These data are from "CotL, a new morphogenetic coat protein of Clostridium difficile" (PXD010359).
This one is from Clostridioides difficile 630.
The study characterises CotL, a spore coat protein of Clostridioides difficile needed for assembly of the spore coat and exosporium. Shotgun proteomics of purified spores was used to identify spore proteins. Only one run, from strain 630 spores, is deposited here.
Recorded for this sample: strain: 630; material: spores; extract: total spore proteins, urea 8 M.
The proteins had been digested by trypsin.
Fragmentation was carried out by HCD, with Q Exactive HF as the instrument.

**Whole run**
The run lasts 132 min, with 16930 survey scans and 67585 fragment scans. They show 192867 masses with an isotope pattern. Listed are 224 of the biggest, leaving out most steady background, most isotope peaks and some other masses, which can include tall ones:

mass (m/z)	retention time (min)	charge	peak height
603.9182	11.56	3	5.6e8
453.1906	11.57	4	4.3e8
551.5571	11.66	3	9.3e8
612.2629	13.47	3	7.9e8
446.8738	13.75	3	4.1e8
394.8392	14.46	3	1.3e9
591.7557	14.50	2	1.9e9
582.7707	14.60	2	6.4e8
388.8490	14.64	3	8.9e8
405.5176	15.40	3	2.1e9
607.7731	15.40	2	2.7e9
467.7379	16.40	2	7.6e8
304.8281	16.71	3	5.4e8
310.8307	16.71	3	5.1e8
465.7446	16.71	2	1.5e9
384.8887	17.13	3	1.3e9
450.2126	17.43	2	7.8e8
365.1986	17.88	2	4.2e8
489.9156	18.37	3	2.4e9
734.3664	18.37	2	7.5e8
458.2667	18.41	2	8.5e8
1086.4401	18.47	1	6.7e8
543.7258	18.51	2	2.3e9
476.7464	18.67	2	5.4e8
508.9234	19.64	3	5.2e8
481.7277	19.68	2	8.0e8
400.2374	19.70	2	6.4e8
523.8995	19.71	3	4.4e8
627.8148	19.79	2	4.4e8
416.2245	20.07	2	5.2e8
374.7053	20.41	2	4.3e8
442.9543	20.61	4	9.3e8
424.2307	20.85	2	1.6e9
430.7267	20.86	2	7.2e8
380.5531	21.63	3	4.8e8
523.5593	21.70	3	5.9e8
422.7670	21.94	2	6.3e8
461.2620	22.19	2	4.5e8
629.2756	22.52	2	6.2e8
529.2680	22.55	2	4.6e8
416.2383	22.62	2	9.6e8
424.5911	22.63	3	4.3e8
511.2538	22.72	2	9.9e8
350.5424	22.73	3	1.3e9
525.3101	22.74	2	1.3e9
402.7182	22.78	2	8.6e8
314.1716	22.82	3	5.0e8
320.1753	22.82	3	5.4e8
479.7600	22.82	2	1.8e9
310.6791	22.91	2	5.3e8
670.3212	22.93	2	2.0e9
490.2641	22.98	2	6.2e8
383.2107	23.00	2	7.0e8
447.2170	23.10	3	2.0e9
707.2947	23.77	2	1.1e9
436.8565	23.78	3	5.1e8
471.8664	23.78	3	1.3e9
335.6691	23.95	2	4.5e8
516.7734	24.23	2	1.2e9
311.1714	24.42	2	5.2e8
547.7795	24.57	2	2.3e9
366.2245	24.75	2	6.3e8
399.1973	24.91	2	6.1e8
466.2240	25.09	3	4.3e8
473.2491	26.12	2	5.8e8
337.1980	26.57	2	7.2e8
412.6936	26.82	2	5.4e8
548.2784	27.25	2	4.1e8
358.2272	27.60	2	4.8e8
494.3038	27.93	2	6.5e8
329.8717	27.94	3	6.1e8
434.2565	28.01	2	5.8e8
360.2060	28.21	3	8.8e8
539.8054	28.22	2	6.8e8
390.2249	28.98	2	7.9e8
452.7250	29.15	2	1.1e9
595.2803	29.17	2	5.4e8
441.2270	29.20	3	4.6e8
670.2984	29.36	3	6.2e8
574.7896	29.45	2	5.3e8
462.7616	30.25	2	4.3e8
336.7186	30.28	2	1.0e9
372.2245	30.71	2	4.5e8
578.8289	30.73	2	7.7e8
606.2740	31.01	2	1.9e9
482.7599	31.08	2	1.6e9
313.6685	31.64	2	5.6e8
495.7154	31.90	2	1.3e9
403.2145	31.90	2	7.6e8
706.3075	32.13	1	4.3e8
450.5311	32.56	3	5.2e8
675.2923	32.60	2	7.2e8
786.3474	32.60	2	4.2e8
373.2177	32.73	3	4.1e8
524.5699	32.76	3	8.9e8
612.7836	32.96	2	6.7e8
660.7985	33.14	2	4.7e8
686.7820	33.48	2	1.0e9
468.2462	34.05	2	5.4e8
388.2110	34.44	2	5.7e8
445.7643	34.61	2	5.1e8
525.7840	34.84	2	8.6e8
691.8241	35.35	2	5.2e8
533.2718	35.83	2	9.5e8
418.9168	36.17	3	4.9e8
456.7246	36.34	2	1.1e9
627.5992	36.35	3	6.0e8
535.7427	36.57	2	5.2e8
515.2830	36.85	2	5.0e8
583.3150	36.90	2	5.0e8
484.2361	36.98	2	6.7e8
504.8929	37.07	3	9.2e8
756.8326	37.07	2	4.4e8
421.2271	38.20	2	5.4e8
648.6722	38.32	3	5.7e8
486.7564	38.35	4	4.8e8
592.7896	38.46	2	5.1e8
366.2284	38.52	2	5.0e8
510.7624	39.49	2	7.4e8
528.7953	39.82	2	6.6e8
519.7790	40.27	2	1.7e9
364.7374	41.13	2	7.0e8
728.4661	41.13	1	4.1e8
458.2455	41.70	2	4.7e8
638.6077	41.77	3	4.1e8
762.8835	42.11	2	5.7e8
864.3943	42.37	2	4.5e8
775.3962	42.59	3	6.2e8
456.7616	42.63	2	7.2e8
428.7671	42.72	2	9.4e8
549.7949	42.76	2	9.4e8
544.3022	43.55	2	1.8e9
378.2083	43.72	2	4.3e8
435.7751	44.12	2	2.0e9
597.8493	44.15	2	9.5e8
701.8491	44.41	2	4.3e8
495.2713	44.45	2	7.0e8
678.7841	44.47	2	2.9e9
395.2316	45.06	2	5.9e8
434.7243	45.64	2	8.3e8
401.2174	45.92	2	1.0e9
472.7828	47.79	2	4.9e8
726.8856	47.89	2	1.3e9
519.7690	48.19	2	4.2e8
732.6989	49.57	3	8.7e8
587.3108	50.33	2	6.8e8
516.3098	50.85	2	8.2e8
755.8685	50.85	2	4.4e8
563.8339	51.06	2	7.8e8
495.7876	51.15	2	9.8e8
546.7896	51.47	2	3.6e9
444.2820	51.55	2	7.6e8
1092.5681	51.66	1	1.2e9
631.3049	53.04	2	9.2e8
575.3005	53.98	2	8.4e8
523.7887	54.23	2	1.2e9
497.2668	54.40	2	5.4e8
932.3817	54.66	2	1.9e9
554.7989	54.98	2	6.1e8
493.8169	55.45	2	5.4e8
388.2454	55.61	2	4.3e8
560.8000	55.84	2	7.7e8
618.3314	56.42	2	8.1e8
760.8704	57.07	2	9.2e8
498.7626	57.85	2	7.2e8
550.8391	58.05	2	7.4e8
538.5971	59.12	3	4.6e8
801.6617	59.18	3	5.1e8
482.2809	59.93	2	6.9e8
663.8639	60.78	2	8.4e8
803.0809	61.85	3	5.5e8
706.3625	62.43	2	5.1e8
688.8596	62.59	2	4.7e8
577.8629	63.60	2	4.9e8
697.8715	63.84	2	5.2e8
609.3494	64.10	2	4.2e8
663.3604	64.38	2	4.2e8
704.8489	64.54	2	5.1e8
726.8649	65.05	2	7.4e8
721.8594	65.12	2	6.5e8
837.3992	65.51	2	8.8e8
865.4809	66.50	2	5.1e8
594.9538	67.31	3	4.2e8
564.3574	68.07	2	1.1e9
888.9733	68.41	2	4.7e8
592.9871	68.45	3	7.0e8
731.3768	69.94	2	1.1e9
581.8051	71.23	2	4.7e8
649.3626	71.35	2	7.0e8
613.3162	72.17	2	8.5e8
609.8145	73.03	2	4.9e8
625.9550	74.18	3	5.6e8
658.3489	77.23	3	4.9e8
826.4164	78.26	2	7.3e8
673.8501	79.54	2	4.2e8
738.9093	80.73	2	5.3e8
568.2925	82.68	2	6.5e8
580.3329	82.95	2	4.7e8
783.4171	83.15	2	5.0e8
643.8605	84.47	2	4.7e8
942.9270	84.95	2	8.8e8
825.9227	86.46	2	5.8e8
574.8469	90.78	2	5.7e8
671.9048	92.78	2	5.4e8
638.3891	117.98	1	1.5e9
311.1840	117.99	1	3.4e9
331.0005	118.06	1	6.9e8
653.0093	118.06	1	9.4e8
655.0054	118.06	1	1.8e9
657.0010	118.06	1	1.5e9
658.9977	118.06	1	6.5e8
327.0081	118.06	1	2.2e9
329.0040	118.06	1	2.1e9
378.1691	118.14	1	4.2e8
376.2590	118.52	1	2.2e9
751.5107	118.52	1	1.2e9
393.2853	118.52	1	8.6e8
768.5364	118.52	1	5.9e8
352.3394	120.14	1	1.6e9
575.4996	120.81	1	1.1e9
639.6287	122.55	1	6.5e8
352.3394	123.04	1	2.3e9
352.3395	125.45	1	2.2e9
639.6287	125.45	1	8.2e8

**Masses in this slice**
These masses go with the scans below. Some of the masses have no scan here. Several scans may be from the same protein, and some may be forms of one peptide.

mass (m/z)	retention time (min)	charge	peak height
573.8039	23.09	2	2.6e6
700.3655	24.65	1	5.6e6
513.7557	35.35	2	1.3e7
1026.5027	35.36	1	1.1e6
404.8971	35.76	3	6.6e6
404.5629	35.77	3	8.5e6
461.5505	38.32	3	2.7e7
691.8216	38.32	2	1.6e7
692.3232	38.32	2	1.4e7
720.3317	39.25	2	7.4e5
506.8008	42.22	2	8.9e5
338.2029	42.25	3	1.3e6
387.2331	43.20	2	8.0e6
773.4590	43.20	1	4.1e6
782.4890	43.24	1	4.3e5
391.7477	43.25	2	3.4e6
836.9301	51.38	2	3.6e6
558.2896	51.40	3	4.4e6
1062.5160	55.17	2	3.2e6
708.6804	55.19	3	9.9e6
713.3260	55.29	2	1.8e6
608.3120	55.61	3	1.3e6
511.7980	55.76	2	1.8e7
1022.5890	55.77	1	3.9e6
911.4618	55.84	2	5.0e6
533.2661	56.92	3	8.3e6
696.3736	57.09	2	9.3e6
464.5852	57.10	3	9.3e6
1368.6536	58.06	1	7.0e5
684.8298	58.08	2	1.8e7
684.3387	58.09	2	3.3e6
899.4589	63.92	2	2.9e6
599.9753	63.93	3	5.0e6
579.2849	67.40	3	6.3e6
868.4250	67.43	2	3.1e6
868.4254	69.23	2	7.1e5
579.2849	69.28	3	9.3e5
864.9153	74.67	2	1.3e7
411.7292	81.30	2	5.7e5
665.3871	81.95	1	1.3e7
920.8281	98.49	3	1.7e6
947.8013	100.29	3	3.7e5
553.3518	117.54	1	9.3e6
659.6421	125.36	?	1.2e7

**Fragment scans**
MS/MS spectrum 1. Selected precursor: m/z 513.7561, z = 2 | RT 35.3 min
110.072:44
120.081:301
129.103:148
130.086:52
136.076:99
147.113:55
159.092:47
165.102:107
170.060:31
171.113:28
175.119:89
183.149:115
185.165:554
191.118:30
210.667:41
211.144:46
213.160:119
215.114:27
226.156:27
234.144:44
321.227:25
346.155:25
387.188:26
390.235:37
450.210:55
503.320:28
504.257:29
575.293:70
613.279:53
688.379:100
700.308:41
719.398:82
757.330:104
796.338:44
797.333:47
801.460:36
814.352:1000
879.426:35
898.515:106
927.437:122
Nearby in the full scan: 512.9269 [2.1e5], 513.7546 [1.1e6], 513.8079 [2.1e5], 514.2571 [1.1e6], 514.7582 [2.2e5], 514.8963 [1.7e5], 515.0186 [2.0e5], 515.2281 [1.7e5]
Possible sequences:
1. VLGGSYSMGR (confidence 99%)
From: Diaminopropionate ammonia-lyase (dpaL1, Q181U9)
Peaks accounted for:
- y(1), 175.119
- y(4), 450.210
- y(5), 613.279
- y(6), 700.308
- y(7), 757.330
- y(8), 814.352
- y(9), 927.437
- b(2), 213.160
- y(2)-NH3, 215.114
- y(3)-NH3, 346.155
- y(8)-H2O, 796.338
- y(8)-NH3, 797.333
- a(2), 185.165
- internal LG, 171.113
- imm Y, 136.076

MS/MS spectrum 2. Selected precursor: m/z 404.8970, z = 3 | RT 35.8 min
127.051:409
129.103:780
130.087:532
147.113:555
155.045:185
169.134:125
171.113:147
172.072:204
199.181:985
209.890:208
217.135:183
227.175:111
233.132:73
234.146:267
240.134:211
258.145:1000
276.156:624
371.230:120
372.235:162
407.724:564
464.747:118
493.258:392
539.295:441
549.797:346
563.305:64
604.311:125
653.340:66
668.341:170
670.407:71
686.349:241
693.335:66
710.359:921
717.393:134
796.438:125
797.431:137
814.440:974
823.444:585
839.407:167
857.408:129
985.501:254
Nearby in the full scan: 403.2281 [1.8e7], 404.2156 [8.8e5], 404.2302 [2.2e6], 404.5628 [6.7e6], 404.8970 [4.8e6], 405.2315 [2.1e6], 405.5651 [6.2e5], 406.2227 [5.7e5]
Possible sequences:
1. ILGNPLRGDEK via the M+1 peak (confidence 99%)
From: Diaminopropionate ammonia-lyase (dpaL1, Q181U9)
Peaks accounted for:
- y(1), 147.113
- y(2), 276.156
- y(5), 604.311
- y(6), 717.393
- y(7), 814.440
- y(7)++, 407.724
- y(8)++, 464.747
- y(9), 985.501
- y(9)++, 493.258
- y(10)++, 549.797
- b(2), 227.175
- y(1)-H2O, 129.103
- y(1)-NH3, 130.087
- y(2)-H2O, 258.145
- y(7)-H2O, 796.438
- a(2), 199.181
- internal LG, 171.113
- internal GN, 172.072
- internal PLRGD, 539.295
- internal PLRGDE, 668.341

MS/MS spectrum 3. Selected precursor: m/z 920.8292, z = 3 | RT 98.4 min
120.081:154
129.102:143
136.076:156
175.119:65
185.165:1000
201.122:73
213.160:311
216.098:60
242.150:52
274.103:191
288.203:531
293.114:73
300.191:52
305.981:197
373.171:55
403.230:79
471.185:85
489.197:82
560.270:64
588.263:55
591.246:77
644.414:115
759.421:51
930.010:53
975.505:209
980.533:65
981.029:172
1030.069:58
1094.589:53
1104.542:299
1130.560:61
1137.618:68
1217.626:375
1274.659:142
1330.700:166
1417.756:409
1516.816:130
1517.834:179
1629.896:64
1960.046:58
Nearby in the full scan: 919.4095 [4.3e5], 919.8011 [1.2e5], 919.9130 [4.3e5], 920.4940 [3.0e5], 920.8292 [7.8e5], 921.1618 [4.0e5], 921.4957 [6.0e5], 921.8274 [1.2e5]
Possible sequences:
1. VISGESGAVTTGALVSILESEDLKDLR via the M+1 peak (confidence 99%)
From: Diaminopropionate ammonia-lyase (dpaL1, Q181U9)
Peaks accounted for:
- y(1), 175.119
- y(2), 288.203
- y(3), 403.230
- y(5), 644.414
- y(6), 759.421
- y(8), 975.505
- y(9), 1104.542
- y(10), 1217.626
- y(11), 1330.700
- y(12), 1417.756
- y(13), 1516.816
- y(14), 1629.896
- y(17)++, 930.010
- y(18), 1960.046
- y(18)++, 980.533
- y(19)++, 1030.069
- y(22)++, 1137.618
- b(2), 213.160
- b(3), 300.191
- b(13), 1130.560
- a(2), 185.165
- internal IS, 201.122
- internal SGA, 216.098
- internal GAL, 242.150
- internal SGE, 274.103
- y(18)++ 13C, 981.029

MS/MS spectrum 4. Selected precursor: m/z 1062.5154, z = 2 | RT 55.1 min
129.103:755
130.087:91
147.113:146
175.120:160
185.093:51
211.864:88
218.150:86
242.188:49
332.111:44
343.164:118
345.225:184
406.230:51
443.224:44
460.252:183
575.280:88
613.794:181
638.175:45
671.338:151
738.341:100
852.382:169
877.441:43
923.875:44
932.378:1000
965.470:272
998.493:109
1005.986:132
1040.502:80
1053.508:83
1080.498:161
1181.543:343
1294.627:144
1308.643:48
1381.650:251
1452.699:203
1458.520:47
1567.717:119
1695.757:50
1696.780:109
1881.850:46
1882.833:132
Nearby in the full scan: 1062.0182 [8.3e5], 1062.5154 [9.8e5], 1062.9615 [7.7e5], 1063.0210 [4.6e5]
Possible sequences:
1. IKGEGADASITDLNYDDAVR via the M+1 peak (confidence 99%)
From: Diaminopropionate ammonia-lyase (dpaL1, Q181U9)
Peaks accounted for:
- y(1), 175.120
- y(3), 345.225
- y(4), 460.252
- y(5), 575.280
- y(6), 738.341
- y(7), 852.382
- y(8), 965.470
- y(9), 1080.498
- y(10), 1181.543
- y(11), 1294.627
- y(12), 1381.650
- y(13), 1452.699
- y(14), 1567.717
- y(18), 1881.850
- b(2), 242.188
- b(7), 671.338
- y(4)-NH3, 443.224
- p-NH3++, 1053.508
- internal DLN, 343.164

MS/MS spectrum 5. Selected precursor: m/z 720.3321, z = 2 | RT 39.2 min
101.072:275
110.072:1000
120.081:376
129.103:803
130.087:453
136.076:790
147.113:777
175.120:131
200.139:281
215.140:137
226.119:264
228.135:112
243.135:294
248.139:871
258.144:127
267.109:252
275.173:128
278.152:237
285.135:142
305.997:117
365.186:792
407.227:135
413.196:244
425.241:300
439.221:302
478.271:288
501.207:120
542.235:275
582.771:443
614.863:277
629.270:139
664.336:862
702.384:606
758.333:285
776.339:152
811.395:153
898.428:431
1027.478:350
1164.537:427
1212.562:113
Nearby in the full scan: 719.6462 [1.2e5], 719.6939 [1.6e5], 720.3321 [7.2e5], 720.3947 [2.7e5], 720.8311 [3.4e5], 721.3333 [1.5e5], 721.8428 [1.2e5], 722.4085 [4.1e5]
Possible sequences:
1. [Carbamidomethyl]-AFHESFPQYEK (confidence 70%)
From: Diaminopropionate ammonia-lyase (dpaL1, Q181U9), if the peptide is right
Peaks accounted for:
- y(1), 147.113
- y(3), 439.221
- y(5), 664.336
- y(6), 811.395
- y(7), 898.428
- y(8), 1027.478
- y(9), 1164.537
- y(9)++, 582.771
- b(3), 413.196
- b(4), 542.235
- b(5), 629.270
- b(6), 776.339
- y(1)-H2O, 129.103
- y(1)-NH3, 130.087
- y(2)-H2O, 258.144
- b(6)-H2O, 758.333
- a(1), 101.072
- a(2), 248.139
- internal PQ, 226.119
- internal HE, 267.109
- internal FH, 285.135
- imm H, 110.072
- imm F, 120.081
- imm Y, 136.076

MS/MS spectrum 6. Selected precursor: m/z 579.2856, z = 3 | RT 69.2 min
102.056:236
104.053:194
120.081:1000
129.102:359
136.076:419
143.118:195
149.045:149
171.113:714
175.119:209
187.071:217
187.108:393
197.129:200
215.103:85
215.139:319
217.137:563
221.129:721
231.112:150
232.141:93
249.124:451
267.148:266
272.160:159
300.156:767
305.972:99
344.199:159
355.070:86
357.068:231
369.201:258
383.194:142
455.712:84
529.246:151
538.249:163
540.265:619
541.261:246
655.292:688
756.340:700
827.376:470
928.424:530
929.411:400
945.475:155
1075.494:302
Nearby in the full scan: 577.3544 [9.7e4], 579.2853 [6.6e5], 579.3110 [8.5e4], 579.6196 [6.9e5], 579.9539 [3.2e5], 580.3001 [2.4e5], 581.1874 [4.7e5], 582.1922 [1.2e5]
Possible sequences:
1. LGEITFFTATDGNHGR (confidence 99%)
From: Diaminopropionate ammonia-lyase (dpaL1, Q181U9)
Peaks accounted for:
- y(1), 175.119
- y(2), 232.141
- y(3), 369.201
- y(5), 540.265
- y(6), 655.292
- y(7), 756.340
- y(8), 827.376
- y(9), 928.424
- y(10), 1075.494
- y(10)++, 538.249
- b(2), 171.113
- b(3), 300.156
- y(9)-H2O++, 455.712
- y(10)-H2O++, 529.246
- a(2), 143.118
- a(3), 272.160
- internal GE, 187.071
- internal IT-H2O, 197.129
- internal IT, 215.139
- internal TF-CO, 221.129
- internal TF-H2O, 231.112
- internal TF, 249.124
- imm E, 102.056
- imm F, 120.081

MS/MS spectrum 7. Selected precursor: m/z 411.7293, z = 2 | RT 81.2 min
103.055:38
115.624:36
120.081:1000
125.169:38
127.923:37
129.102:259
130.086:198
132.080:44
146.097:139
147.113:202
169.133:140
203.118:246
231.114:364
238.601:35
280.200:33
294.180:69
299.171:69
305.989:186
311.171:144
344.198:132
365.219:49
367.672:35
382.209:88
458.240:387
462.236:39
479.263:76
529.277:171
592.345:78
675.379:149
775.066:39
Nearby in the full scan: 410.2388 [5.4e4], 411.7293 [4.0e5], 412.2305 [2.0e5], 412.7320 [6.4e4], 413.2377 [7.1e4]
Possible sequences:
1. [Delta:H(2)C(2)]-FGLNAFK (confidence 75%)
From: Diaminopropionate ammonia-lyase (dpaL1, Q181U9), if the peptide is right
Peaks accounted for:
- y(1), 147.113
- y(2), 294.180
- y(3), 365.219
- y(4), 479.263
- y(5), 592.345
- b(2), 231.114
- b(3), 344.198
- b(4), 458.240
- b(5), 529.277
- y(1)-H2O, 129.102
- y(1)-NH3, 130.086
- y(4)-NH3, 462.236
- a(1), 146.097
- a(2), 203.118
- internal LNA, 299.171
- imm F, 120.081

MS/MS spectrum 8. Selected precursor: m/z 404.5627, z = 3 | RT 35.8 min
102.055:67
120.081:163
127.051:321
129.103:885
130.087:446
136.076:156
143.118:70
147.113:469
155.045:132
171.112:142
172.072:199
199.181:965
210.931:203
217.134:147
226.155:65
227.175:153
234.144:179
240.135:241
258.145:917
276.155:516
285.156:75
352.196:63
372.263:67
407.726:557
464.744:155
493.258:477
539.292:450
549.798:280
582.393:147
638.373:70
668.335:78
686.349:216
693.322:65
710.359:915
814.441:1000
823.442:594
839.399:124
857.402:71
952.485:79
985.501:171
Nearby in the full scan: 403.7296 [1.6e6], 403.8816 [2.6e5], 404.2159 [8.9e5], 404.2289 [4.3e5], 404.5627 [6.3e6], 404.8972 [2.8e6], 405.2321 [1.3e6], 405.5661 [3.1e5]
Possible sequences:
1. ILGNPLRGDEK (confidence 99%)
From: Diaminopropionate ammonia-lyase (dpaL1, Q181U9)
Peaks accounted for:
- y(1), 147.113
- y(2), 276.155
- y(7), 814.441
- y(7)++, 407.726
- y(8)++, 464.744
- y(9), 985.501
- y(9)++, 493.258
- y(10)++, 549.798
- b(2), 227.175
- y(1)-H2O, 129.103
- y(1)-NH3, 130.087
- y(2)-H2O, 258.145
- a(2), 199.181
- internal LG-CO, 143.118
- internal LG, 171.112
- internal GN, 172.072
- internal LGN, 285.156
- internal PLRGD, 539.292
- internal PLRGDE, 668.335
- imm E, 102.055

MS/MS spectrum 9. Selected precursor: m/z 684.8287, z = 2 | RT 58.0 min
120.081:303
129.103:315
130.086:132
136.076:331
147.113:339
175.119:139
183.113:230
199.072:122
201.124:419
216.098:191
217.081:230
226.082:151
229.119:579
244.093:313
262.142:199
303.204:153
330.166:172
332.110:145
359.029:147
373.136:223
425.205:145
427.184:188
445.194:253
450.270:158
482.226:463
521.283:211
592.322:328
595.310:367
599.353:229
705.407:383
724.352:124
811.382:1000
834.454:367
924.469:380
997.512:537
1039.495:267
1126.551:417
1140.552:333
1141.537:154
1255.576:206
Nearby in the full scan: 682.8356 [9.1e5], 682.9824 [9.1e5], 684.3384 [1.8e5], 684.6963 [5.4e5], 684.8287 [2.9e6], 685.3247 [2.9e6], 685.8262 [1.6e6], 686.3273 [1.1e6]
Possible sequences:
1. LDTDISELGYDK (confidence 99%)
From: Diaminopropionate ammonia-lyase (dpaL1, Q181U9)
Peaks accounted for:
- y(1), 147.113
- y(2), 262.142
- y(3), 425.205
- y(4), 482.226
- y(5), 595.310
- y(6), 724.352
- y(7), 811.382
- y(8), 924.469
- y(9), 1039.495
- y(10), 1140.552
- y(11), 1255.576
- b(2), 229.119
- b(3), 330.166
- b(4), 445.194
- y(1)-H2O, 129.103
- y(1)-NH3, 130.086
- b(4)-H2O, 427.184
- a(2), 201.124
- internal DT-H2O, 199.072
- internal DT, 217.081
- internal DTD, 332.110
- imm Y, 136.076
Likely also present: NEEYELAAQFR/2 at m/z 685.33, with y(1) 175.119, b(2) 244.093, b(3) 373.136, y(4) 521.283, y(5) 592.322, y(6) 705.407, y(7) 834.454, y(8) 997.512, y(9) 1126.551

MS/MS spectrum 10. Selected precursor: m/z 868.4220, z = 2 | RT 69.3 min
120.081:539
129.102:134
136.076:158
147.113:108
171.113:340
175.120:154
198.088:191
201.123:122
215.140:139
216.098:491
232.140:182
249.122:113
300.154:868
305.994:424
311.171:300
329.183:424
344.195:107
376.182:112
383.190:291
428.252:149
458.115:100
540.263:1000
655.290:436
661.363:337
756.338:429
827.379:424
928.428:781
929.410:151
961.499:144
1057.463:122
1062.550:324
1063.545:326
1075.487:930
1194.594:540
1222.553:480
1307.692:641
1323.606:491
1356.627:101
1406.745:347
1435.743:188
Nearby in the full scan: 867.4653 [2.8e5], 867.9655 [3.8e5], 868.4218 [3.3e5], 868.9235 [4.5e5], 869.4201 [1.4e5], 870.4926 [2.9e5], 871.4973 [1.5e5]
The same neutral mass as scan 6, in a different charge state and at about the same time. The peaks in common include that scan's y(1), y(2), y(5), y(6), y(7), y(8), y(9) and y(10).
Possible sequences:
1. LGEITFFTATDGNHGR (confidence 99%)
From: Diaminopropionate ammonia-lyase (dpaL1, Q181U9)
Peaks accounted for:
- y(1), 175.120
- y(2), 232.140
- y(5), 540.263
- y(6), 655.290
- y(7), 756.338
- y(8), 827.379
- y(9), 928.428
- y(10), 1075.487
- y(11), 1222.553
- y(12), 1323.606
- b(2), 171.113
- b(3), 300.154
- b(6), 661.363
- b(10)-H2O, 1063.545
- internal IT, 215.140
- internal TF, 249.122
- imm F, 120.081
Likely also present: NTIVIMTSNVGASTIGR/2 at m/z 867.46, with b(2) 216.098, b(3) 329.183, b(4) 428.252, y(10) 961.499, y(11) 1062.550

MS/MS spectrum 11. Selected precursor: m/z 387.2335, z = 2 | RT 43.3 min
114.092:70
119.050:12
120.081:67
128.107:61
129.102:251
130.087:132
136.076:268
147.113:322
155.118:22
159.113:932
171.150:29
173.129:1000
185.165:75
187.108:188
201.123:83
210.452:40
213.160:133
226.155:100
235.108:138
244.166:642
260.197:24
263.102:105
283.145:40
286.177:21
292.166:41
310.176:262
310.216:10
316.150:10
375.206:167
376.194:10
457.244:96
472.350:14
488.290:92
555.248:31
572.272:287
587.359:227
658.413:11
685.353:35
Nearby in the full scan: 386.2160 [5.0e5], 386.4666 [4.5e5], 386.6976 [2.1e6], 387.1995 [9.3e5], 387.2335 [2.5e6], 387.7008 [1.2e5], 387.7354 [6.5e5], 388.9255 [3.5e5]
Possible sequences:
1. SVVLMPK (confidence 99%)
From: Diaminopropionate ammonia-lyase (dpaL1, Q181U9)
Peaks accounted for:
- y(1), 147.113
- y(2), 244.166
- y(3), 375.206
- y(4), 488.290
- y(5), 587.359
- b(2), 187.108
- b(3), 286.177
- y(1)-H2O, 129.102
- y(1)-NH3, 130.087
- y(2)-H2O, 226.155
- a(2), 159.113
- internal VL-CO, 185.165
- internal VL, 213.160

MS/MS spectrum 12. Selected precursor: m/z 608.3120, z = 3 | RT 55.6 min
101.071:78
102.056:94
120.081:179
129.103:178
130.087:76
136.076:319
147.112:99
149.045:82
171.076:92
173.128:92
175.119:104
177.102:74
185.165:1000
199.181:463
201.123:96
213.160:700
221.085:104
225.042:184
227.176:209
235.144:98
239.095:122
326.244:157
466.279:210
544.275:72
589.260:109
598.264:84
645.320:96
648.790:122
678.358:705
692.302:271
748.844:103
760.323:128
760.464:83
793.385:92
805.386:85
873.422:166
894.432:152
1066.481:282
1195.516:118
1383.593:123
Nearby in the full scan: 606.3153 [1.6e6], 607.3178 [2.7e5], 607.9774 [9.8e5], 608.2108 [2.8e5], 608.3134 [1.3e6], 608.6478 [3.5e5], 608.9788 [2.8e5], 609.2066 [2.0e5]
Possible sequences:
1. VLLISTEGDTDPDKYR via the M+1 peak (confidence 99%)
From: Diaminopropionate ammonia-lyase (dpaL1, Q181U9)
Peaks accounted for:
- y(1), 175.119
- y(3), 466.279
- y(5), 678.358
- y(6), 793.385
- y(7), 894.432
- y(9), 1066.481
- y(10), 1195.516
- y(10)++, 598.264
- y(11)++, 648.790
- y(12), 1383.593
- y(12)++, 692.302
- y(13)++, 748.844
- y(14)++, 805.386
- b(2), 213.160
- b(3), 326.244
- y(10)-H2O++, 589.260
- a(2), 185.165
- internal IS-CO, 173.128
- internal LL-CO, 199.181
- internal IS, 201.123
- internal LL, 227.176
- imm E, 102.056
- imm Y, 136.076

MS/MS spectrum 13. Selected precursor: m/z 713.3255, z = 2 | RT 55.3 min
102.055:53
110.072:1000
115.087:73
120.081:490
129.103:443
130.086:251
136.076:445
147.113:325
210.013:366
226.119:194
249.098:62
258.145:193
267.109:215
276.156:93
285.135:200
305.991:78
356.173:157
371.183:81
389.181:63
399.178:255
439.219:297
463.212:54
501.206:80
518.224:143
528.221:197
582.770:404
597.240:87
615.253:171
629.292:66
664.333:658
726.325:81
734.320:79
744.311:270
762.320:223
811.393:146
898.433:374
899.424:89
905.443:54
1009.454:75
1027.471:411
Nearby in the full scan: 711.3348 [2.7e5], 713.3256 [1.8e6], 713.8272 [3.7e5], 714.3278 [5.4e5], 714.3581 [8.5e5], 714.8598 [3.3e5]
Possible sequences:
1. [Carbamyl]-AFHESFPQYEK (confidence 85%)
From: Diaminopropionate ammonia-lyase (dpaL1, Q181U9)
Peaks accounted for:
- y(1), 147.113
- y(2), 276.156
- y(3), 439.219
- y(5), 664.333
- y(6), 811.393
- y(7), 898.433
- y(8), 1027.471
- y(9)++, 582.770
- b(3), 399.178
- b(4), 528.221
- b(5), 615.253
- b(6), 762.320
- y(1)-H2O, 129.103
- y(1)-NH3, 130.086
- y(2)-H2O, 258.145
- b(5)-H2O, 597.240
- b(6)-H2O, 744.311
- a(3), 371.183
- internal PQ, 226.119
- internal HE-H2O, 249.098
- internal HE, 267.109
- internal FH, 285.135
- internal PQY, 389.181
- internal PQYE, 518.224
- imm E, 102.055
- imm H, 110.072
- imm F, 120.081
- imm Y, 136.076

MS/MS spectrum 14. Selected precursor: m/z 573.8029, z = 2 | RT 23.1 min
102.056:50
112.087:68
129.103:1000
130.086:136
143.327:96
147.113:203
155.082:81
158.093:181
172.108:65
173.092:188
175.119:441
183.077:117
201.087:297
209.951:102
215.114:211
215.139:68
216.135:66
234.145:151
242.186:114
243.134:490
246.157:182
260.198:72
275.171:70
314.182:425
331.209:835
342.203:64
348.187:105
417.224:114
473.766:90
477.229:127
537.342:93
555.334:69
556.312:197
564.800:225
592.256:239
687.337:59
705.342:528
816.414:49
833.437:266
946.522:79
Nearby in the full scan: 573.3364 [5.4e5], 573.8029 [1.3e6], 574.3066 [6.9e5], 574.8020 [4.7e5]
Possible sequences:
1. EALKLDENSK (confidence 99%)
From: Diaminopropionate ammonia-lyase (dpaL1, Q181U9)
Peaks accounted for:
- y(1), 147.113
- y(2), 234.145
- y(3), 348.187
- y(4), 477.229
- y(5), 592.256
- y(6), 705.342
- y(7), 833.437
- y(7)++, 417.224
- y(8), 946.522
- y(8)++, 473.766
- b(2), 201.087
- y(1)-H2O, 129.103
- y(1)-NH3, 130.086
- y(2)-H2O, 216.135
- y(6)-H2O, 687.337
- y(7)-NH3, 816.414
- b(2)-H2O, 183.077
- b(5)-H2O, 537.342
- a(1), 102.056
- a(2), 173.092
- p-H2O++, 564.800

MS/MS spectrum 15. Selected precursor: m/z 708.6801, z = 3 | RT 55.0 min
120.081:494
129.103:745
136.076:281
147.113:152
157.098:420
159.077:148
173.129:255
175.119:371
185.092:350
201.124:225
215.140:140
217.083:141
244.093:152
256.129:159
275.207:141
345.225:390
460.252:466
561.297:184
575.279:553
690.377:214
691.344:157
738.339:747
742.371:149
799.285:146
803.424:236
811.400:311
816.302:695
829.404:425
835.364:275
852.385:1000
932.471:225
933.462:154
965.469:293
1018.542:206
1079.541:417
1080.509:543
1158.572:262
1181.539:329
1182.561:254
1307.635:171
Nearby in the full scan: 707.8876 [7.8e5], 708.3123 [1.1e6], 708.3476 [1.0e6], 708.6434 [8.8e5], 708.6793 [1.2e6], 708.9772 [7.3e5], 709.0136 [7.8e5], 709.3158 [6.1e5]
Possible sequences:
1. IKGEGADASITDLNYDDAVR via the M+1 peak (confidence 98%)
From: Diaminopropionate ammonia-lyase (dpaL1, Q181U9)
Peaks accounted for:
- y(1), 175.119
- y(3), 345.225
- y(4), 460.252
- y(5), 575.279
- y(6), 738.339
- y(7), 852.385
- y(8), 965.469
- y(10), 1181.539
- b(8), 742.371
- b(9), 829.404
- b(12), 1158.572
- y(7)-NH3, 835.364
- b(9)-H2O, 811.400
- internal AS, 159.077
- internal SI-CO, 173.129
- internal SI, 201.124
- internal IT, 215.140
- internal TD, 217.083
- internal GEG, 244.093
- imm Y, 136.076

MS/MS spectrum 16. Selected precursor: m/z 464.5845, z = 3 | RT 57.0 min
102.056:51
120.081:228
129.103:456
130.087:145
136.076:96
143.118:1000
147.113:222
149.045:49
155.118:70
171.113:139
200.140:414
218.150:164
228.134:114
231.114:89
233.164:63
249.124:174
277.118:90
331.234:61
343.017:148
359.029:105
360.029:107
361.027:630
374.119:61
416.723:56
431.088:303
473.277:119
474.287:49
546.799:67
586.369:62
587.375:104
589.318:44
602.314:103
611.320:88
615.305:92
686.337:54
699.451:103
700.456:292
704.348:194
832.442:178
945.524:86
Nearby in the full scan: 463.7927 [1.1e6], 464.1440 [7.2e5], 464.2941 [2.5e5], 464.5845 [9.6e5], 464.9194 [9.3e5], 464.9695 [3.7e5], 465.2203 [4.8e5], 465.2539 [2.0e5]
Possible sequences:
1. GIEFLKDEEIAK (confidence 99%)
From: Diaminopropionate ammonia-lyase (dpaL1, Q181U9)
Peaks accounted for:
- y(1), 147.113
- y(2), 218.150
- y(3), 331.234
- y(5), 589.318
- y(6), 704.348
- y(7), 832.442
- y(7)++, 416.723
- y(8), 945.524
- y(9)++, 546.799
- y(10)++, 611.320
- b(2), 171.113
- y(1)-H2O, 129.103
- y(1)-NH3, 130.087
- y(2)-H2O, 200.140
- y(6)-H2O, 686.337
- y(10)-H2O++, 602.314
- a(2), 143.118
- internal EF-CO, 249.124
- internal EF, 277.118
- internal DEE, 374.119
- imm E, 102.056
- imm F, 120.081

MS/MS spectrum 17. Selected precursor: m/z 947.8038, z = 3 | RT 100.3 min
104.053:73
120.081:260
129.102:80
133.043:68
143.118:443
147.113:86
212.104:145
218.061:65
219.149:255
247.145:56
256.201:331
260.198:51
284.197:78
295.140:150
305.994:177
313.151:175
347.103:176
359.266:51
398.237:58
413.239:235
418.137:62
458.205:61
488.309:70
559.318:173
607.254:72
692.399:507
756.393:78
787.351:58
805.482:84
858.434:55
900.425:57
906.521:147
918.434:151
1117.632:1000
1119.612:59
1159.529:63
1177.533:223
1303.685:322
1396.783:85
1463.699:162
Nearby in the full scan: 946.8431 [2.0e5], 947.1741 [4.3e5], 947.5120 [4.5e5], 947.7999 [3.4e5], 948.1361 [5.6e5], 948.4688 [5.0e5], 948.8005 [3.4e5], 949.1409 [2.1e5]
Possible sequences:
1. FVGGDMPTIM[Oxidation]AGLAC[Carbamidomethyl]GEPNTIGFEVLK via the M+1 peak (confidence 90%)
From: Diaminopropionate ammonia-lyase (dpaL1, Q181U9)
Peaks accounted for:
- y(1), 147.113
- y(2), 260.198
- y(3), 359.266
- y(4), 488.309
- y(6), 692.399
- y(7), 805.482
- y(8), 906.521
- y(10), 1117.632
- y(10)++, 559.318
- y(12), 1303.685
- y(13), 1463.699
- b(2), 247.145
- b(6), 607.254
- b(9), 918.434
- y(1)-H2O, 129.102
- b(5)-H2O, 458.205
- b(8)-H2O, 787.351
- b(9)-H2O, 900.425
- a(2), 219.149
- internal PN, 212.104
- internal C[Carbamidomethyl]G, 218.061
- internal PNT-H2O, 295.140
- internal PNT, 313.151
- internal C[Carbamidomethyl]GE, 347.103
- internal AC[Carbamidomethyl]GE, 418.137
- imm M, 104.053
- imm F, 120.081
- imm C(cam), 133.043

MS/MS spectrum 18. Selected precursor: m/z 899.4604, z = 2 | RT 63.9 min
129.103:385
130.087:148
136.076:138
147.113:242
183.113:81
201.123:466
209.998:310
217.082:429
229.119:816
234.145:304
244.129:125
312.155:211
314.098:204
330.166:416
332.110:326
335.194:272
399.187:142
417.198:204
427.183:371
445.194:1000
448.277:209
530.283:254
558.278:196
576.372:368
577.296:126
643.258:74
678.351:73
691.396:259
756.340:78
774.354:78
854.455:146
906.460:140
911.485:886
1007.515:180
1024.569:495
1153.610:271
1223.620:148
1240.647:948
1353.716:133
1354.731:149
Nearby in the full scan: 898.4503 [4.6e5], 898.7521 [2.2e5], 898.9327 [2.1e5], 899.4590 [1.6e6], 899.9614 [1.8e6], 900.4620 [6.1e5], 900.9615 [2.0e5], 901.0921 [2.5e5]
Against scan 9, this peptide measures about 429.26 Da heavier. Shared peaks include that scan's b(2), b(3), b(4) and y(1). Shifted by that mass: scan 9's y(2) to 691.396 (y(6) here), y(3) to 854.455 (y(7) here), y(4) to 911.485 (y(8) here), y(5) to 1024.569 (y(9) here), y(6) to 1153.610 (y(10) here).
Possible sequences:
1. LDTDISELGYDKLTSK (confidence 99%)
From: Diaminopropionate ammonia-lyase (dpaL1, Q181U9)
Peaks accounted for:
- y(1), 147.113
- y(2), 234.145
- y(3), 335.194
- y(4), 448.277
- y(5), 576.372
- y(6), 691.396
- y(7), 854.455
- y(8), 911.485
- y(9), 1024.569
- y(10), 1153.610
- y(11), 1240.647
- y(12), 1353.716
- b(2), 229.119
- b(3), 330.166
- b(4), 445.194
- b(5), 558.278
- b(7), 774.354
- y(1)-H2O, 129.103
- y(1)-NH3, 130.087
- y(11)-NH3, 1223.620
- b(3)-H2O, 312.155
- b(4)-H2O, 427.183
- b(7)-H2O, 756.340
- a(2), 201.123
- a(4), 417.198
- a(5), 530.283
- internal DT, 217.082
- internal DK, 244.129
- internal DTD-H2O, 314.098
- internal DTD, 332.110
- imm Y, 136.076

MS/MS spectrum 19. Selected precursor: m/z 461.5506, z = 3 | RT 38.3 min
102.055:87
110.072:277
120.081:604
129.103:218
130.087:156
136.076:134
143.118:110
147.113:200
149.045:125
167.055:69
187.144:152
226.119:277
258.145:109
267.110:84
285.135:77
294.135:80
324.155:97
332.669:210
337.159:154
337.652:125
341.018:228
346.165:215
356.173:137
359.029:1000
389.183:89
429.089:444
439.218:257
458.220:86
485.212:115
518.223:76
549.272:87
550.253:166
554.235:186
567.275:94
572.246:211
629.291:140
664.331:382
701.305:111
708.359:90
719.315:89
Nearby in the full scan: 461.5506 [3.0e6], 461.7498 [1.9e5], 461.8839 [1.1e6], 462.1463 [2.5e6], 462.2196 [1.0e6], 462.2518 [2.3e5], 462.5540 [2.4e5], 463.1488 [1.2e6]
Compared with scan 13, this peptide measures about 43.01 Da lighter. The peaks in common include scan 13's y(1), y(3) and y(5). Moved by the same mass: scan 13's b(3) to 356.173, b(4) to 485.212, b(5) to 572.246, b(6) to 719.315.
Possible sequences:
1. AFHESFPQYEK (confidence 99%)
From: Diaminopropionate ammonia-lyase (dpaL1, Q181U9)
Peaks accounted for:
- y(1), 147.113
- y(3), 439.218
- y(4), 567.275
- y(5), 664.331
- y(5)++, 332.669
- b(3), 356.173
- b(4), 485.212
- b(5), 572.246
- b(6), 719.315
- y(1)-H2O, 129.103
- y(1)-NH3, 130.087
- y(2)-H2O, 258.145
- y(4)-H2O, 549.272
- y(4)-NH3, 550.253
- y(5)-NH3++, 324.155
- b(5)-H2O, 554.235
- b(6)-H2O, 701.305
- internal PQ, 226.119
- internal HE, 267.110
- internal FH, 285.135
- internal PQY, 389.183
- internal PQYE, 518.223
- imm E, 102.055
- imm H, 110.072
- imm F, 120.081
- imm Y, 136.076

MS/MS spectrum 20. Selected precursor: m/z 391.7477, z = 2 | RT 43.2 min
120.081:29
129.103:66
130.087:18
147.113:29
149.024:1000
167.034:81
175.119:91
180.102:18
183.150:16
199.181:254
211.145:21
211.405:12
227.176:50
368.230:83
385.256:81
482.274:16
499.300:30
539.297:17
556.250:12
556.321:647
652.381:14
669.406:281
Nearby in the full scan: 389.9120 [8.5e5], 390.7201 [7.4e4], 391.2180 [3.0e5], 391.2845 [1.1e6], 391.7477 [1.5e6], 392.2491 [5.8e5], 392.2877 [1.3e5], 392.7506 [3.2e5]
Relative to scan 8, this peptide measures about 429.19 Da lighter. The peaks in common include scan 8's b(2). Moved by the same mass: that scan's y(7) to 385.256 (y(3) here), y(9) to 556.321 (y(5) here).
Possible sequences:
1. ILGNPLR (confidence 99%)
From: Diaminopropionate ammonia-lyase (dpaL1, Q181U9)
Peaks accounted for:
- y(1), 175.119
- y(3), 385.256
- y(4), 499.300
- y(5), 556.321
- y(6), 669.406
- b(2), 227.176
- y(3)-NH3, 368.230
- y(4)-NH3, 482.274
- y(5)-NH3, 539.297
- y(6)-NH3, 652.381
- a(2), 199.181
- internal PL-CO, 183.150
- internal PL, 211.145

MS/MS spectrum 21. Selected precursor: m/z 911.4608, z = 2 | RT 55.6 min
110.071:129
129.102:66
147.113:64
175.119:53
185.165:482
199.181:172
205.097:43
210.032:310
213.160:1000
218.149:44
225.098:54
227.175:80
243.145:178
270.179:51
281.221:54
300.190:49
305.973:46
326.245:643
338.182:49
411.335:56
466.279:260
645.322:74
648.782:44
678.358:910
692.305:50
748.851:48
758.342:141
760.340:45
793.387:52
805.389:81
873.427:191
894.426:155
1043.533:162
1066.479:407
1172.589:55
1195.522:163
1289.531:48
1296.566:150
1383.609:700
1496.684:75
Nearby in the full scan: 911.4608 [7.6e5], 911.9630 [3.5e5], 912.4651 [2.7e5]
Possible sequences:
1. VLLISTEGDTDPDKYR (confidence 99%)
From: Diaminopropionate ammonia-lyase (dpaL1, Q181U9)
Peaks accounted for:
- y(1), 175.119
- y(2), 338.182
- y(3), 466.279
- y(5), 678.358
- y(6), 793.387
- y(7), 894.426
- y(9), 1066.479
- y(10), 1195.522
- y(11), 1296.566
- y(11)++, 648.782
- y(12), 1383.609
- y(12)++, 692.305
- y(13), 1496.684
- y(13)++, 748.851
- y(14)++, 805.389
- b(2), 213.160
- b(3), 326.245
- a(2), 185.165
- internal LL-CO, 199.181
- internal LL, 227.175

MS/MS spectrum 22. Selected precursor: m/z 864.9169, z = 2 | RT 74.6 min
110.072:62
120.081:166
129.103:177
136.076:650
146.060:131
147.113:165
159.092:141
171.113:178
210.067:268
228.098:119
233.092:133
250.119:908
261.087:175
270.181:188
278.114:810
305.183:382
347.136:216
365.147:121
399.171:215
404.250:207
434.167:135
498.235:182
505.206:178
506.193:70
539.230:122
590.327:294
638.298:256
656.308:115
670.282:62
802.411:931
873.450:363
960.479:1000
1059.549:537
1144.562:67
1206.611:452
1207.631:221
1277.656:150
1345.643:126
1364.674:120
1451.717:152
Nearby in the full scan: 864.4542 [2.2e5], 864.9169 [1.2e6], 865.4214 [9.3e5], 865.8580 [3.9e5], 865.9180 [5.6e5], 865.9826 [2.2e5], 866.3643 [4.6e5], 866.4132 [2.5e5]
Possible sequences:
1. NYSSAFVSAPDWVSAK (confidence 99%)
From: Diaminopropionate ammonia-lyase (dpaL1, Q181U9)
Peaks accounted for:
- y(1), 147.113
- y(3), 305.183
- y(4), 404.250
- y(5), 590.327
- y(7), 802.411
- y(8), 873.450
- y(9), 960.479
- y(10), 1059.549
- y(11), 1206.611
- y(12), 1277.656
- y(13), 1364.674
- y(14), 1451.717
- b(2), 278.114
- b(3), 365.147
- b(6), 670.282
- y(1)-H2O, 129.103
- b(2)-NH3, 261.087
- b(3)-H2O, 347.136
- b(4)-H2O, 434.167
- b(5)-H2O, 505.206
- b(5)-NH3, 506.193
- a(2), 250.119
- internal PDWV, 498.235
- internal PDWVSA, 656.308
- imm F, 120.081
- imm Y, 136.076
- imm W, 159.092

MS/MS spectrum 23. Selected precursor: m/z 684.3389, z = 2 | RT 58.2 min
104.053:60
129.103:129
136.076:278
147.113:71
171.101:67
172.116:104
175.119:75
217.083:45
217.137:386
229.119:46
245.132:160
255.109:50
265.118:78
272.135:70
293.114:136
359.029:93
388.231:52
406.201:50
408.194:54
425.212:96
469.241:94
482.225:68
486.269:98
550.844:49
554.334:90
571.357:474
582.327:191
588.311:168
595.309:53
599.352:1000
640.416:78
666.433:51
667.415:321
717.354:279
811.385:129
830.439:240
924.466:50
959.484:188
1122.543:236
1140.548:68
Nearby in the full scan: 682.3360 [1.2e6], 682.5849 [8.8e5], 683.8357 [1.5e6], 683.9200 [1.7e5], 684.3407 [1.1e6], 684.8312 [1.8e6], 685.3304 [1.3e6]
Possible sequences:
1. LNTDISELGYDK (confidence 95%)
From: a variant or close relative of Diaminopropionate ammonia-lyase (dpaL1, Q181U9)
Peaks accounted for:
- y(1), 147.113
- y(4), 482.225
- y(5), 595.309
- y(7), 811.385
- y(7)++, 406.201
- y(8), 924.466
- y(10), 1140.548
- y(1)-H2O, 129.103
- y(10)-H2O, 1122.543
- imm Y, 136.076
Likely also present: MLYEIEAENVR/2 at m/z 683.84, with y(1) 175.119, b(2) 245.132, y(3) 388.231, b(3) 408.194, y(5) 588.311, y(6) 717.354, y(7) 830.439, y(8) 959.484

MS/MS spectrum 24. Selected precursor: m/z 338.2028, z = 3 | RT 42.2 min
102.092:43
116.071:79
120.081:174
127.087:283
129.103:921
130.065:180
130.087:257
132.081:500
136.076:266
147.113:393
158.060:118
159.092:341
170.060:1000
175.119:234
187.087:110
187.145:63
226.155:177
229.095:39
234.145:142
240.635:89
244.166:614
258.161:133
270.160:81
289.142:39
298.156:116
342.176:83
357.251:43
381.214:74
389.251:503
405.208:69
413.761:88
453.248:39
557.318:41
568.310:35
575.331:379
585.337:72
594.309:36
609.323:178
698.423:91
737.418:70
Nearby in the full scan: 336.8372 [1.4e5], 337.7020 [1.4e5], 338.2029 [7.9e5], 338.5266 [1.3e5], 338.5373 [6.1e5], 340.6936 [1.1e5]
Possible sequences:
1. WKLNNLPK (confidence 99%)
From: Diaminopropionate ammonia-lyase (dpaL1, Q181U9)
Peaks accounted for:
- y(1), 147.113
- y(2), 244.166
- y(3), 357.251
- y(5), 585.337
- y(6), 698.423
- y(7)++, 413.761
- y(1)-H2O, 129.103
- y(1)-NH3, 130.087
- y(2)-H2O, 226.155
- y(5)-NH3, 568.310
- b(2)-NH3, 298.156
- internal LNN, 342.176
- imm W, 159.092

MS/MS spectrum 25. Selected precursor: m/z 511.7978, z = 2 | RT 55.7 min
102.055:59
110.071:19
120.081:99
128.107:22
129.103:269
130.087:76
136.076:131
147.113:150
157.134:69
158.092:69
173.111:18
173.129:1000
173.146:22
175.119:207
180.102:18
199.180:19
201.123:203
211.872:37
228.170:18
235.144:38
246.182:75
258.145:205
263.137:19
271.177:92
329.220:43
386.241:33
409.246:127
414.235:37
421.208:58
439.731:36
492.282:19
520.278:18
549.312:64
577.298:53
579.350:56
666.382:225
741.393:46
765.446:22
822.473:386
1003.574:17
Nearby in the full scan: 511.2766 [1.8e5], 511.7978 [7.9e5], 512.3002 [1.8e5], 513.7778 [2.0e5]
Possible sequences:
1. SLGVSGIYVK (confidence 99%)
From: Diaminopropionate ammonia-lyase (dpaL1, Q181U9)
Peaks accounted for:
- y(1), 147.113
- y(2), 246.182
- y(3), 409.246
- y(5), 579.350
- y(6), 666.382
- y(7), 765.446
- y(8), 822.473
- b(2), 201.123
- b(3), 258.145
- y(1)-H2O, 129.103
- y(1)-NH3, 130.087
- y(2)-H2O, 228.170
- a(2), 173.129
- internal YV-CO, 235.144
- internal YV, 263.137
- internal SGIY, 421.208
- imm Y, 136.076

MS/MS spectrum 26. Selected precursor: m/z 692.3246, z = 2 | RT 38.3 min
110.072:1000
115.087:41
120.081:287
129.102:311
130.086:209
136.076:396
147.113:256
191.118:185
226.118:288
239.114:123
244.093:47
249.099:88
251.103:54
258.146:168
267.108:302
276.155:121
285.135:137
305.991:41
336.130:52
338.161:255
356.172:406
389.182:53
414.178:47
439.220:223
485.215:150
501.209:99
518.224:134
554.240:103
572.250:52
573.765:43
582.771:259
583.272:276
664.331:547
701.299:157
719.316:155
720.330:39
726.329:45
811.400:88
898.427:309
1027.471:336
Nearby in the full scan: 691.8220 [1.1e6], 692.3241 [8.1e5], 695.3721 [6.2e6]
Possible sequences:
1. AFHESFPQYEK via the M+1 peak (confidence 99%)
From: Diaminopropionate ammonia-lyase (dpaL1, Q181U9)
Peaks accounted for:
- y(1), 147.113
- y(2), 276.155
- y(3), 439.220
- y(5), 664.331
- y(6), 811.400
- y(7), 898.427
- y(8), 1027.471
- y(9)++, 582.771
- b(3), 356.172
- b(4), 485.215
- b(5), 572.250
- b(6), 719.316
- y(1)-H2O, 129.102
- y(1)-NH3, 130.086
- y(2)-H2O, 258.146
- y(9)-H2O++, 573.765
- b(3)-H2O, 338.161
- b(6)-H2O, 701.299
- a(2), 191.118
- internal PQ, 226.118
- internal HE-CO, 239.114
- internal HE-H2O, 249.099
- internal HE, 267.108
- internal FH, 285.135
- internal PQY, 389.182
- internal FHE, 414.178
- internal FHES, 501.209
- internal PQYE, 518.224
- imm H, 110.072
- imm F, 120.081
- imm Y, 136.076
- y(9)++ 13C, 583.272

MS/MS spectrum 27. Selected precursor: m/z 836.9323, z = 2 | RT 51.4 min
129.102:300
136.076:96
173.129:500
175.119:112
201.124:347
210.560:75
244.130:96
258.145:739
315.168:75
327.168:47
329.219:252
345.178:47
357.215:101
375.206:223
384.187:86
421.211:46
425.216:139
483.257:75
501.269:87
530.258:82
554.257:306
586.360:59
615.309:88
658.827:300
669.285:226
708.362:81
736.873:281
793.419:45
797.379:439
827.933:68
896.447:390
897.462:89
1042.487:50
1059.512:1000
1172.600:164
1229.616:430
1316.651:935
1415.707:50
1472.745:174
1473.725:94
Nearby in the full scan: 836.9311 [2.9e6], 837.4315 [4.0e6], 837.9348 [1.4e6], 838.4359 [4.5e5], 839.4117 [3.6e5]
Relative to scan 25, this peptide measures about 650.27 Da heavier. Recurring here: scan 25's b(2) and b(3). Shifted by that mass: scan 25's y(1) to 797.379 (y(6) here), y(2) to 896.447 (y(7) here), y(3) to 1059.512 (y(8) here), y(5) to 1229.616 (y(10) here), y(6) to 1316.651 (y(11) here).
Possible sequences:
1. SLGVSGIYVKDESYR (confidence 99%)
From: Diaminopropionate ammonia-lyase (dpaL1, Q181U9)
Peaks accounted for:
- y(1), 175.119
- y(3), 425.216
- y(4), 554.257
- y(5), 669.285
- y(6), 797.379
- y(7), 896.447
- y(8), 1059.512
- y(8)++, 530.258
- y(9), 1172.600
- y(10), 1229.616
- y(10)++, 615.309
- y(11), 1316.651
- y(11)++, 658.827
- y(12), 1415.707
- y(12)++, 708.362
- y(13), 1472.745
- y(13)++, 736.873
- y(14)++, 793.419
- b(2), 201.124
- b(3), 258.145
- b(4), 357.215
- b(6), 501.269
- y(8)-NH3, 1042.487
- b(6)-H2O, 483.257
- a(2), 173.129
- a(4), 329.219
- p-H2O++, 827.933
- internal KD, 244.130
- internal SGIY, 421.211
- imm Y, 136.076

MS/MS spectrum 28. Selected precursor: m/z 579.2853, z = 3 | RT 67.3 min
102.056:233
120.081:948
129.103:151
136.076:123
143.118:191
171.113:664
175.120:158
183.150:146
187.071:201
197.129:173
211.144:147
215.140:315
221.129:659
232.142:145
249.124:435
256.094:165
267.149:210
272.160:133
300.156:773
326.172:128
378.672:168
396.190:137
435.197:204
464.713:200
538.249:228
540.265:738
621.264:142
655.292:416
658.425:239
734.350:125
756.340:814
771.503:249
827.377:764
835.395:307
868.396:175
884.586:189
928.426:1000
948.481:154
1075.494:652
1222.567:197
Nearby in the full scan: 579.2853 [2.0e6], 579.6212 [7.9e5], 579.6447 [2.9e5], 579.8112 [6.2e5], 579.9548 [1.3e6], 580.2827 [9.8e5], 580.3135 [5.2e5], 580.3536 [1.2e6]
Same precursor as scan 6, but 2 min earlier. Recurring here: scan 6's y(2), y(5), y(6), y(7), y(8), y(9), y(10) and y(10)++.
Possible sequences:
1. LGEITFFTATDGNHGR (confidence 99%)
From: Diaminopropionate ammonia-lyase (dpaL1, Q181U9)
Peaks accounted for:
- y(1), 175.120
- y(2), 232.142
- y(5), 540.265
- y(6), 655.292
- y(7), 756.340
- y(7)++, 378.672
- y(8), 827.377
- y(9), 928.426
- y(9)++, 464.713
- y(10), 1075.494
- y(10)++, 538.249
- y(11), 1222.567
- b(2), 171.113
- b(3), 300.156
- a(2), 143.118
- a(3), 272.160
- internal GE, 187.071
- internal IT-H2O, 197.129
- internal IT, 215.140
- internal TF-CO, 221.129
- internal TF, 249.124
- internal TFF, 396.190
- imm E, 102.056
- imm F, 120.081

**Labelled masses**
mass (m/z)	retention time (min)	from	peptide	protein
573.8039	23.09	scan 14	EALKLDENSK	dpaL1
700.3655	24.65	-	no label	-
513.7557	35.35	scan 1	VLGGSYSMGR	dpaL1
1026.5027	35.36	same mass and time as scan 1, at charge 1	VLGGSYSMGR	dpaL1
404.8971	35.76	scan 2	ILGNPLRGDEK via the M+1 peak	dpaL1
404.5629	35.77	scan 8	ILGNPLRGDEK	dpaL1
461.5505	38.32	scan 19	AFHESFPQYEK	dpaL1
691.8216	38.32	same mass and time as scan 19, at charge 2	AFHESFPQYEK	dpaL1
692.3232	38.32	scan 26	AFHESFPQYEK via the M+1 peak	dpaL1
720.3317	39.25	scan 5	[Carbamidomethyl]-AFHESFPQYEK (uncertain)	dpaL1, if the peptide is right
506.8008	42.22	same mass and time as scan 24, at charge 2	WKLNNLPK	dpaL1
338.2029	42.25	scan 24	WKLNNLPK	dpaL1
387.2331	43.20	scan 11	SVVLMPK	dpaL1
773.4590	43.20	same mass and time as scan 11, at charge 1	SVVLMPK	dpaL1
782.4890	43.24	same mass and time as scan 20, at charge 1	ILGNPLR	dpaL1
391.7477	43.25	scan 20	ILGNPLR	dpaL1
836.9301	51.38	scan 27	SLGVSGIYVKDESYR	dpaL1
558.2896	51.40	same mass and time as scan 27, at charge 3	SLGVSGIYVKDESYR	dpaL1
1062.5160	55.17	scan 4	IKGEGADASITDLNYDDAVR via the M+1 peak	dpaL1
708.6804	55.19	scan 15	IKGEGADASITDLNYDDAVR via the M+1 peak	dpaL1
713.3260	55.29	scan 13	[Carbamyl]-AFHESFPQYEK	dpaL1
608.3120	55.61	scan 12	VLLISTEGDTDPDKYR via the M+1 peak	dpaL1
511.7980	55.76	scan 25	SLGVSGIYVK	dpaL1
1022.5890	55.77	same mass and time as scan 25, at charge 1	SLGVSGIYVK	dpaL1
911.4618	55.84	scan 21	VLLISTEGDTDPDKYR	dpaL1
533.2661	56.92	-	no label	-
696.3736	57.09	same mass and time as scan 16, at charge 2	GIEFLKDEEIAK	dpaL1
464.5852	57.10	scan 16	GIEFLKDEEIAK	dpaL1
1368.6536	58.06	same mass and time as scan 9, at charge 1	LDTDISELGYDK	dpaL1
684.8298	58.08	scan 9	LDTDISELGYDK	dpaL1
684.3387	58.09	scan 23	LNTDISELGYDK	a variant or close relative of dpaL1
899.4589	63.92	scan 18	LDTDISELGYDKLTSK	dpaL1
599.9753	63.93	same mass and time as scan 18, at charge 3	LDTDISELGYDKLTSK	dpaL1
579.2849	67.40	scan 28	LGEITFFTATDGNHGR	dpaL1
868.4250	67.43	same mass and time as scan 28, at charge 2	LGEITFFTATDGNHGR	dpaL1
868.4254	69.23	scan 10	LGEITFFTATDGNHGR	dpaL1
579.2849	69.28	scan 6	LGEITFFTATDGNHGR	dpaL1
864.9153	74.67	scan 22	NYSSAFVSAPDWVSAK	dpaL1
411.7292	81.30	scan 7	[Delta:H(2)C(2)]-FGLNAFK (uncertain)	dpaL1, if the peptide is right
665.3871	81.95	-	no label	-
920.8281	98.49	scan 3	VISGESGAVTTGALVSILESEDLKDLR via the M+1 peak	dpaL1
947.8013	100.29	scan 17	FVGGDMPTIM[Oxidation]AGLAC[Carbamidomethyl]GEPNTIGFEVLK via the M+1 peak	dpaL1
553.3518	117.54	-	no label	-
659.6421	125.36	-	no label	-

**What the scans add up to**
- Scans 1, 2, 3, 4, 6, 8, 9, 10, 11, 12, 13, 14, 15, 16, 17, 18, 19, 20, 21, 22, 23, 24, 25, 26, 27 and 28: 19 peptides of Diaminopropionate ammonia-lyase (dpaL1, Q181U9) or of its close relatives. Scans 5 and 7 may belong here too.